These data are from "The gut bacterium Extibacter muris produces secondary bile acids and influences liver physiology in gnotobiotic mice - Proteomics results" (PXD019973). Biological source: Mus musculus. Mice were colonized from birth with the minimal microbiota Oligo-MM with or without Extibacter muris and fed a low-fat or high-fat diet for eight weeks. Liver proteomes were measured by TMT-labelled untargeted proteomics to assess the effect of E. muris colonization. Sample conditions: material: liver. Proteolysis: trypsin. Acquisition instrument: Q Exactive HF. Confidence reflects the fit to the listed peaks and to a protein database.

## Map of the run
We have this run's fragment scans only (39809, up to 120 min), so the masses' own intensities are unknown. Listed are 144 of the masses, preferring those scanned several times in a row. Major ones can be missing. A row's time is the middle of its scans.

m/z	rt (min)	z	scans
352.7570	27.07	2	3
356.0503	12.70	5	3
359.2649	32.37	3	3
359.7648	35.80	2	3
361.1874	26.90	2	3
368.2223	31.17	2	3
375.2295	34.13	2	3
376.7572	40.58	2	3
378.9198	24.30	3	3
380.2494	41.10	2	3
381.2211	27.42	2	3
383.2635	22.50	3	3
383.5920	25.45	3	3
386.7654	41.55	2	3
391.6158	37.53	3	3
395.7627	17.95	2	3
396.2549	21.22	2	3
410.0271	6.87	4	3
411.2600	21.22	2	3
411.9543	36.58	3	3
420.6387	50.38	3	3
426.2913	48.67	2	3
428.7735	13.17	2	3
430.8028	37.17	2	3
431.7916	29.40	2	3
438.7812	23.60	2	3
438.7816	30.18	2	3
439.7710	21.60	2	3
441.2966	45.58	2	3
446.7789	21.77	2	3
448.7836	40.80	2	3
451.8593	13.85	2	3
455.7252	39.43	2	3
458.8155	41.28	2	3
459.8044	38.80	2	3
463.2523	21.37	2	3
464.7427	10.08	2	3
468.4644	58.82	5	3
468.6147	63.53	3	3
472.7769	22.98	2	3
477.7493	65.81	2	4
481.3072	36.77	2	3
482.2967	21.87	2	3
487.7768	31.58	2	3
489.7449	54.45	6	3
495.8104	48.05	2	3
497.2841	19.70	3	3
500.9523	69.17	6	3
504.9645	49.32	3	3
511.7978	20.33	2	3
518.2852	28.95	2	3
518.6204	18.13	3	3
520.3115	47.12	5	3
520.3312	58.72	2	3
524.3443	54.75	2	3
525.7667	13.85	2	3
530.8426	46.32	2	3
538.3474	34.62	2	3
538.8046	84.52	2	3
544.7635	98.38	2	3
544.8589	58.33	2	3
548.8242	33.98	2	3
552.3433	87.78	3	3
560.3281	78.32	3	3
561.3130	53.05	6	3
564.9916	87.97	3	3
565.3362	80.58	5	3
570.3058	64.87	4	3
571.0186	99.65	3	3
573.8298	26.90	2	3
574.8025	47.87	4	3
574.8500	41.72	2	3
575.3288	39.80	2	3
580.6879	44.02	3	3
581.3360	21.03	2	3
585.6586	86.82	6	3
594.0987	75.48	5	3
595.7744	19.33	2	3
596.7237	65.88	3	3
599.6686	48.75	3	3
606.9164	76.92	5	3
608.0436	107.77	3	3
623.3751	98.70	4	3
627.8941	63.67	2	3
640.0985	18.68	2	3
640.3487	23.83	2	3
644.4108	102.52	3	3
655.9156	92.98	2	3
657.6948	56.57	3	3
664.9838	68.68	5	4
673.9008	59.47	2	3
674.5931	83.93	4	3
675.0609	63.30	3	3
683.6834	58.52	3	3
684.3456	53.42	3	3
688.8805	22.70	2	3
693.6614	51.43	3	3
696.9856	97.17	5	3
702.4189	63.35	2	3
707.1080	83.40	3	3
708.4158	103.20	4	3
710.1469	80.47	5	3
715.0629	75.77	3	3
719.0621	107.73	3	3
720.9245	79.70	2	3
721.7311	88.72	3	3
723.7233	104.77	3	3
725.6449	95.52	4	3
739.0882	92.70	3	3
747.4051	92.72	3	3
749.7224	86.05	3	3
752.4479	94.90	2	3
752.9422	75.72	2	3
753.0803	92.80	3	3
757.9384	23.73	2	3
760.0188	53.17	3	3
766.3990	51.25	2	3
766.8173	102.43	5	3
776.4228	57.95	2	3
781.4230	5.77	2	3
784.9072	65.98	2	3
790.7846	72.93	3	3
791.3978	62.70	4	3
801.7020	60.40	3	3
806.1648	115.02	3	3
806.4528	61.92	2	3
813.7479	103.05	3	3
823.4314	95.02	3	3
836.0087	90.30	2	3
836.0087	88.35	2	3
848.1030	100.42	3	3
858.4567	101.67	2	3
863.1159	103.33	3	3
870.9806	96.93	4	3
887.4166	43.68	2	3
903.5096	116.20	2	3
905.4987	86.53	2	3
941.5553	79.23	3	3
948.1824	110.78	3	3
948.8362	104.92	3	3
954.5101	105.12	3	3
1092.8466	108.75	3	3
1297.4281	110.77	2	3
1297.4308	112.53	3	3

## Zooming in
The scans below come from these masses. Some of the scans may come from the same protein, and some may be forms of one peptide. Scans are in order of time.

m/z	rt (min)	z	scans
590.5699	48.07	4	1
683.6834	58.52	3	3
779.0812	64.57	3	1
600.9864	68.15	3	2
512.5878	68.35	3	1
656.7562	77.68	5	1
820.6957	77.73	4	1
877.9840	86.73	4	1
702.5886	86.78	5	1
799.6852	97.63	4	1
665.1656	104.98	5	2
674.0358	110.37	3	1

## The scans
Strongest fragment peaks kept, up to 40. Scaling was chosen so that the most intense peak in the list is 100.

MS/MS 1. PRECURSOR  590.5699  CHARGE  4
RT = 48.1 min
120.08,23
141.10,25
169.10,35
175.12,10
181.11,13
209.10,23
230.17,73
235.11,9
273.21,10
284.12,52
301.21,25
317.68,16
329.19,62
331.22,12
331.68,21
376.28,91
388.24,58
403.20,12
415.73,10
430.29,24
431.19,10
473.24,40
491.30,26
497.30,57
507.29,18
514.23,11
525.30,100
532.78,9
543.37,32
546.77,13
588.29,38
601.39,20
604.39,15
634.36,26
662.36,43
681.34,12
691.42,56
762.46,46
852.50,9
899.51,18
Possible peptides:
1. (tmt)-ASHHPADFTPAVHASLDK(tmt) [confident]
Fragment ions:
Imm-F: 120.08
internal-PA-CO: 141.10
internal-PA: 169.10
internal-HA-CO: 181.11
internal-HA: 209.10
intact tag: 230.17
a1: 273.21
internal-PAD: 284.12
b1: 301.21
b4++: 331.68
y1: 376.28
b2: 388.24
b6++: 415.73
internal-PADF: 431.19
b7++: 473.24
y2: 491.30
a3: 497.30
b3-H2O: 507.29
b3: 525.30
b8++: 546.77
b9-H2O++: 588.29
y3: 604.39
y10++: 634.36
b4: 662.36
b11++: 681.34
y4: 691.42
y5: 762.46
y6: 899.51

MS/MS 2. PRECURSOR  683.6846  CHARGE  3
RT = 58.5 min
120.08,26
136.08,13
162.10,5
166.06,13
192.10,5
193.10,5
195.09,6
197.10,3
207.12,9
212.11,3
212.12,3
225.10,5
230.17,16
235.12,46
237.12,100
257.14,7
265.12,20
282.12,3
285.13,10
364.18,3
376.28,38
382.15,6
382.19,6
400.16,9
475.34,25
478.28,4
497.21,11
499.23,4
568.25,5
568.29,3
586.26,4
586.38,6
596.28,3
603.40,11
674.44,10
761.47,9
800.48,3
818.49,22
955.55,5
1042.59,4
Possible peptides:
1. TYFPHFDVSHGSAQVK(tmt) [confident]
Fragment ions:
Imm-F: 120.08
Imm-Y: 136.08
internal-HG: 195.09
internal-SH-CO: 197.10
internal-PH-CO: 207.12
internal-SH: 225.10
intact tag: 230.17
internal-PH: 235.12
a2: 237.12
internal-HF-CO: 257.14
b2: 265.12
internal-SHG: 282.12
internal-HF: 285.13
y1: 376.28
internal-FPH: 382.19
internal-HFD: 400.16
y2: 475.34
y7++: 478.28
internal-PHFD: 497.21
internal-HFDV: 499.23
y3-NH3: 586.38
internal-PHFDV: 596.28
y3: 603.40
y4: 674.44
y5: 761.47
y6-H2O: 800.48
y6: 818.49
y7: 955.55
y8: 1042.59

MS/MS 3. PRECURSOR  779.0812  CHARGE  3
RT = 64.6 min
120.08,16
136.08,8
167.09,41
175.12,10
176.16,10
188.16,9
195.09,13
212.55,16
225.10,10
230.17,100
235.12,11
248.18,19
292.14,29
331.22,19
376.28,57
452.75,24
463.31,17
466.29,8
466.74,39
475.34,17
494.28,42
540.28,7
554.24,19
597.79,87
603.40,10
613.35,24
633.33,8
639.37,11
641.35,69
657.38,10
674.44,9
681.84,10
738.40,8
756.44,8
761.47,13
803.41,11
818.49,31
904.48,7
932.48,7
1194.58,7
Relative to scan 2, the neutral mass is about 286.19 Da heavier. The peaks in common include that scan's y1, y2, y3, y4, y5 and y6.
Possible peptides:
1. (tmt)-TYFPH(cam)FDVSHGSAQVK(tmt) [probable]
Fragment ions:
Imm-F: 120.08
Imm-Y: 136.08
internal-HG-CO: 167.09
internal-HG: 195.09
internal-SH: 225.10
intact tag: 230.17
internal-PH(cam): 292.14
b1: 331.22
y1: 376.28
a2: 466.29
b5++: 466.74
y2: 475.34
b2: 494.28
b6++: 540.28
internal-PH(cam)FD: 554.24
b7++: 597.79
y3: 603.40
a3: 613.35
b3: 641.35
y4: 674.44
b9-H2O++: 681.84
b4: 738.40
y5: 761.47
y6: 818.49
a5: 904.48
b5: 932.48
b7: 1194.58

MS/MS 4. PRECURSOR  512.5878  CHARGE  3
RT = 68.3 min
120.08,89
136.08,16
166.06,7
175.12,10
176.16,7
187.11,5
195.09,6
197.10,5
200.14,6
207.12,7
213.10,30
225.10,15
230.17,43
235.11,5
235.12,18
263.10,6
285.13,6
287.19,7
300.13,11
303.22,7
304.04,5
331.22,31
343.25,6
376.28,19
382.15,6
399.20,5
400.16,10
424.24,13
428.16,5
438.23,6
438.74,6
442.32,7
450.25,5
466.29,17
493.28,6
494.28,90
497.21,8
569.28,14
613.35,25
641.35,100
Compared with scan 3, this peptide measures about 799.48 Da lighter. Recurring here: that scan's b1, b2 and b3.
Possible peptides:
1. (tmt)-TYFPHFDVSHG [confident]
Fragment ions:
Imm-F: 120.08
Imm-Y: 136.08
internal-VS: 187.11
y2-H2O: 195.09
internal-SH-CO: 197.10
internal-PH-CO: 207.12
y2: 213.10
internal-SH: 225.10
intact tag: 230.17
internal-FD-CO: 235.11
internal-PH: 235.12
internal-FD: 263.10
internal-HF: 285.13
y3: 300.13
a1: 303.22
b1: 331.22
y4: 399.20
internal-HFD: 400.16
b5++: 438.23
b5++ isotope: 438.74
a2: 466.29
b2: 494.28
internal-PHFD: 497.21
b7++: 569.28
a3: 613.35
b3: 641.35

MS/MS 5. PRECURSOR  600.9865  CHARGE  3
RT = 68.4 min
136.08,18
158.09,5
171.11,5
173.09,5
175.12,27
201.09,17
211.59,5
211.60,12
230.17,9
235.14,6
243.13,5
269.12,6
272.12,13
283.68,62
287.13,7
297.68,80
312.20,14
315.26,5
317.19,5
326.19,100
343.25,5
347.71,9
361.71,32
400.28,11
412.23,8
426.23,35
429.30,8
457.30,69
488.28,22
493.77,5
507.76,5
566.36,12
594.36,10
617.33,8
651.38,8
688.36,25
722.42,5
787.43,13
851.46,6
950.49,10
Possible peptides:
1. (tmt)-IGGHGAEYVAEALER [confident]
Fragment ions:
Imm-Y: 136.08
y1-NH3: 158.09
internal-VA: 171.11
internal-AE-CO: 173.09
y1: 175.12
internal-AE: 201.09
intact tag: 230.17
internal-LE: 243.13
internal-AEA: 272.12
y2-NH3: 287.13
b4++: 297.68
a1: 315.26
b5-H2O++: 317.19
b5++: 326.19
b1: 343.25
b6++: 361.71
b2: 400.28
b7++: 426.23
a3: 429.30
b3: 457.30
y4: 488.28
b8++: 507.76
a4: 566.36
b4: 594.36
y5: 617.33
b5: 651.38
y6: 688.36
b6: 722.42
y7: 787.43
b7: 851.46
y8: 950.49

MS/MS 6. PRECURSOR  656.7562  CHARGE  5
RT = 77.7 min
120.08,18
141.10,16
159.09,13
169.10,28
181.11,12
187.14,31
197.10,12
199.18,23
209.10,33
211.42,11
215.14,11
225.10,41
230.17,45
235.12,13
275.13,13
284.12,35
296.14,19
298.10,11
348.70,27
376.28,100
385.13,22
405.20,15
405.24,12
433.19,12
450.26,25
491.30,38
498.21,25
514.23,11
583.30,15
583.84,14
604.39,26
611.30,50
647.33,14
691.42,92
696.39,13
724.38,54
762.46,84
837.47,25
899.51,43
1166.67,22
Against scan 1, the neutral mass is about 920.49 Da heavier. The peaks in common include scan 1's y1, y2, y3, y4, y5 and y6.
Possible peptides:
1. LLSHC(cam)LLVTLASHHPADFTPAVHASLDK(tmt) [probable]
Fragment ions:
Imm-F: 120.08
internal-PA-CO: 141.10
internal-PA: 169.10
internal-HA-CO: 181.11
internal-TL-CO: 187.14
internal-SH-CO: 197.10
a2: 199.18
internal-HA: 209.10
internal-TL: 215.14
internal-SH: 225.10
intact tag: 230.17
internal-HP: 235.12
internal-HH: 275.13
internal-PAD: 284.12
internal-ASH: 296.14
internal-HC(cam): 298.10
y1: 376.28
internal-SHC(cam): 385.13
internal-ASHH: 433.19
y6++: 450.26
y2: 491.30
internal-LSHC(cam): 498.21
a5: 583.30
y9++: 583.84
y3: 604.39
b5: 611.30
y4: 691.42
a6: 696.39
b6: 724.38
y5: 762.46
b7: 837.47
y6: 899.51
y9: 1166.67

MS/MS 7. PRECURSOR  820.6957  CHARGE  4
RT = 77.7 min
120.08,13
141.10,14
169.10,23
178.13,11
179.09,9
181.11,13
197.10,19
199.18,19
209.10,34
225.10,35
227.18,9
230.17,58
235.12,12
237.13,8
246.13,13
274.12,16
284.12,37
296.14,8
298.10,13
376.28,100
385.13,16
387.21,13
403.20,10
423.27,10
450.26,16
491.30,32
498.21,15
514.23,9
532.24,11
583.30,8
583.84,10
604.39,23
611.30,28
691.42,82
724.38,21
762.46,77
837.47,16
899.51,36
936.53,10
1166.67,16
Same neutral mass as scan 6, in a different charge state and at about the same time. Recurring here: scan 6's y2, y3, y4, y5, y6, y6++, y9 and y9++.
Possible peptides:
1. LLSHC(cam)LLVTLASHHPADFTPAVHASLDK(tmt) [probable]
Fragment ions:
Imm-F: 120.08
internal-PA-CO: 141.10
internal-PA: 169.10
internal-HA-CO: 181.11
internal-SH-CO: 197.10
a2: 199.18
internal-HA: 209.10
internal-SH: 225.10
b2: 227.18
intact tag: 230.17
internal-HP: 235.12
internal-VH: 237.13
internal-C(cam)L-CO: 246.13
internal-C(cam)L: 274.12
internal-PAD: 284.12
internal-ASH: 296.14
internal-HC(cam): 298.10
y1: 376.28
internal-SHC(cam): 385.13
internal-C(cam)LL: 387.21
y6++: 450.26
y2: 491.30
internal-LSHC(cam): 498.21
internal-PADFT: 532.24
a5: 583.30
y9++: 583.84
y3: 604.39
b5: 611.30
y4: 691.42
b6: 724.38
y5: 762.46
b7: 837.47
y6: 899.51
b8: 936.53
y9: 1166.67

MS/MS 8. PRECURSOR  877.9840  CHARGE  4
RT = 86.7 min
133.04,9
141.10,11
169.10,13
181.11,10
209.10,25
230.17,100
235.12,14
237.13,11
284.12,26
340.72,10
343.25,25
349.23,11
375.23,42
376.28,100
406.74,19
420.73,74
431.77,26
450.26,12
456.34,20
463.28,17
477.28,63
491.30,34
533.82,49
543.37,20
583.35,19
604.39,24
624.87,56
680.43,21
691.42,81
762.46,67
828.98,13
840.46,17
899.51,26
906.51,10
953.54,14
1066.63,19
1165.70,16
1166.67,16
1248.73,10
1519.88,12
Relative to scan 7, the neutral mass is about 229.15 Da heavier. Recurring here: scan 7's y1, y2, y3, y4, y5, y6, y6++ and y9. Shifted by that mass: that scan's b2 to 456.34, b5 to 840.46, b6 to 953.54, b7 to 1066.63, b8 to 1165.70.
Possible peptides:
1. (tmt)-LLSHC(cam)LLVTLASHHPADFTPAVHASLDK(tmt) [confident]
Fragment ions:
Imm-C(cam): 133.04
internal-PA-CO: 141.10
internal-PA: 169.10
internal-HA-CO: 181.11
internal-HA: 209.10
intact tag: 230.17
internal-HP: 235.12
internal-VH: 237.13
internal-PAD: 284.12
b4++: 340.72
b1: 343.25
y1: 376.28
b5++: 420.73
y6++: 450.26
b2: 456.34
b6++: 477.28
y2: 491.30
b7++: 533.82
b3: 543.37
b8++: 583.35
y3: 604.39
b9-H2O++: 624.87
b4: 680.43
y4: 691.42
y5: 762.46
b13-H2O++: 828.98
b5: 840.46
y6: 899.51
b14++: 906.51
b6: 953.54
b7: 1066.63
b8: 1165.70
y9: 1166.67
b9-H2O: 1248.73
b12-H2O: 1519.88

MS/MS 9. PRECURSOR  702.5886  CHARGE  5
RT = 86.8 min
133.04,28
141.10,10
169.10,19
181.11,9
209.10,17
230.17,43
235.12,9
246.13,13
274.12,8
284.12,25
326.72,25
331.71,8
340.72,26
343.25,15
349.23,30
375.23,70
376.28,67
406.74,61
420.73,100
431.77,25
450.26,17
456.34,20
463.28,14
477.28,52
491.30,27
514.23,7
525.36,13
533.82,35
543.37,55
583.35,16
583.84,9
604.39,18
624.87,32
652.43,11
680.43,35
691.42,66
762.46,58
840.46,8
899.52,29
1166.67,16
Same neutral mass as scan 8, at another charge and at about the same time. Shared peaks include that scan's y1, y2, y3, y4, y5, y6, y6++ and y9.
Possible peptides:
1. (tmt)-LLSHC(cam)LLVTLASHHPADFTPAVHASLDK(tmt) [confident]
Fragment ions:
Imm-C(cam): 133.04
internal-PA-CO: 141.10
internal-PA: 169.10
internal-HA-CO: 181.11
internal-HA: 209.10
intact tag: 230.17
internal-HP: 235.12
internal-C(cam)L-CO: 246.13
internal-C(cam)L: 274.12
internal-PAD: 284.12
b4-H2O++: 331.71
b4++: 340.72
b1: 343.25
y1: 376.28
b5++: 420.73
y6++: 450.26
b2: 456.34
b6++: 477.28
y2: 491.30
b3-H2O: 525.36
b7++: 533.82
b3: 543.37
b8++: 583.35
y9++: 583.84
y3: 604.39
b9-H2O++: 624.87
a4: 652.43
b4: 680.43
y4: 691.42
y5: 762.46
b5: 840.46
y6: 899.52
y9: 1166.67

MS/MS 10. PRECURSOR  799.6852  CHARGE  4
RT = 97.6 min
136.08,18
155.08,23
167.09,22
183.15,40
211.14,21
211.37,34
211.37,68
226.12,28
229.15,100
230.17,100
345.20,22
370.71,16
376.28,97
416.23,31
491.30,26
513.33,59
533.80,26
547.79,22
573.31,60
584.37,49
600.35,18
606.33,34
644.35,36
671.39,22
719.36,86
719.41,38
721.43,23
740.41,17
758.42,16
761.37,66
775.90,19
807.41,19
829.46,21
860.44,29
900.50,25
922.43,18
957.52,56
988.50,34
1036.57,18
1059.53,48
Possible peptides:
1. (tmt)-ADALASAAGHLDDLPGALSALSDLHAHK(tmt) [confident]
Fragment ions:
internal-PG: 155.08
internal-LP-CO: 183.15
internal-LP: 211.14
internal-PGA: 226.12
intact tag: 230.17
y1: 376.28
b2: 416.23
y2: 513.33
b10++: 547.79
y3: 584.37
b4: 600.35
b5: 671.39
b13++: 719.36
y4: 721.43
b6-H2O: 740.41
b6: 758.42
b14++: 775.90
b7: 829.46
b8: 900.50
b9: 957.52
y7: 1036.57

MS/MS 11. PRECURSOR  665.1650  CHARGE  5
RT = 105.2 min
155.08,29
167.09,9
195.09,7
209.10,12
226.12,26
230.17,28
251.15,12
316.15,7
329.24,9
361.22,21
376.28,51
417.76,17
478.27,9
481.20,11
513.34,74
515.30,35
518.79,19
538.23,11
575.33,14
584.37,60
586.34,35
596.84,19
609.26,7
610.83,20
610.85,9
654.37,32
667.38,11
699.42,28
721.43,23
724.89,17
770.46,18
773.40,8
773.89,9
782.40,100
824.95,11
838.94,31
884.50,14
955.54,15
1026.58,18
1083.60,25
Possible peptides:
1. (tmt)-VADALANAAGHLDDLPGALSALSDLHAHK(tmt) [confident]
Fragment ions:
internal-PG: 155.08
internal-GH-CO: 167.09
internal-GH: 195.09
internal-HA: 209.10
internal-PGA: 226.12
intact tag: 230.17
internal-HL: 251.15
internal-LSD: 316.15
b1: 329.24
y4++: 361.22
y1: 376.28
y5++: 417.76
internal-HLDD: 481.20
y2: 513.34
b3: 515.30
y7++: 518.79
y8++: 575.33
y3: 584.37
b4: 586.34
b11++: 610.83
y9++: 610.85
y10++: 654.37
b12++: 667.38
b5: 699.42
y4: 721.43
b13++: 724.89
b6: 770.46
b14-H2O++: 773.40
b14-NH3++: 773.89
b14++: 782.40
b15++: 838.94
b7: 884.50
b8: 955.54
b9: 1026.58
b10: 1083.60

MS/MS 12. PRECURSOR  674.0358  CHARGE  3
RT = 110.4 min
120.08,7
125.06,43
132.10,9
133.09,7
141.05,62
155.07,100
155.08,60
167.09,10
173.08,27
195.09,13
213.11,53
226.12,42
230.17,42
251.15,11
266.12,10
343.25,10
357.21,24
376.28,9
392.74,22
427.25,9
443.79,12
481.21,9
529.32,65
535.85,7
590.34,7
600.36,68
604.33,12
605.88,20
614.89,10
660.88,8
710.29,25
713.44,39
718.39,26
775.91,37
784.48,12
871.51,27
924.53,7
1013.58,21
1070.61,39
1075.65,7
Possible peptides:
1. (tmt)-IADALASAAGHLDDLPGAL [confident]
Fragment ions:
y1: 132.10
internal-PGA: 226.12
intact tag: 230.17
internal-AGH: 266.12
b1: 343.25
y4: 357.21
internal-HLDD: 481.21
b3: 529.32
b4: 600.36
b11++: 604.33
b12++: 660.88
b5: 713.44
b13++: 718.39
b14++: 775.91
b6: 784.48
b7: 871.51
b8-H2O: 924.53
b9: 1013.58
b10: 1070.61

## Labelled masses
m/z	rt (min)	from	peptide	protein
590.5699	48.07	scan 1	(tmt)-ASHHPADFTPAVHASLDK(tmt)	Hba (or a close relative)
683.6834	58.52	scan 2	TYFPHFDVSHGSAQVK(tmt)	Hba (or a close relative)
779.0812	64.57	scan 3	(tmt)-TYFPH(cam)FDVSHGSAQVK(tmt)	Hba (or a close relative)
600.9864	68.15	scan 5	(tmt)-IGGHGAEYVAEALER	a variant or close relative of Hba
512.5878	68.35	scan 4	(tmt)-TYFPHFDVSHG	Hba (or a close relative)
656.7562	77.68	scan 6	LLSHC(cam)LLVTLASHHPADFTPAVHASLDK(tmt)	Hba (or a close relative)
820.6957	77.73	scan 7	LLSHC(cam)LLVTLASHHPADFTPAVHASLDK(tmt)	Hba (or a close relative)
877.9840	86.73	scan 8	(tmt)-LLSHC(cam)LLVTLASHHPADFTPAVHASLDK(tmt)	Hba (or a close relative)
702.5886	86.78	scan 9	(tmt)-LLSHC(cam)LLVTLASHHPADFTPAVHASLDK(tmt)	Hba (or a close relative)
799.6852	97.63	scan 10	(tmt)-ADALASAAGHLDDLPGALSALSDLHAHK(tmt)	Hba (or a close relative)
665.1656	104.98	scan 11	(tmt)-VADALANAAGHLDDLPGALSALSDLHAHK(tmt)	a variant or close relative of Hba
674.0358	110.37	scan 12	(tmt)-IADALASAAGHLDDLPGAL	a variant or close relative of Hba

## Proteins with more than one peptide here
- Scans 1, 2, 3, 4, 5, 6, 7, 8, 9, 10, 11 and 12: 8 peptides of Hemoglobin subunit alpha (Hba, P01942) or of its close relatives.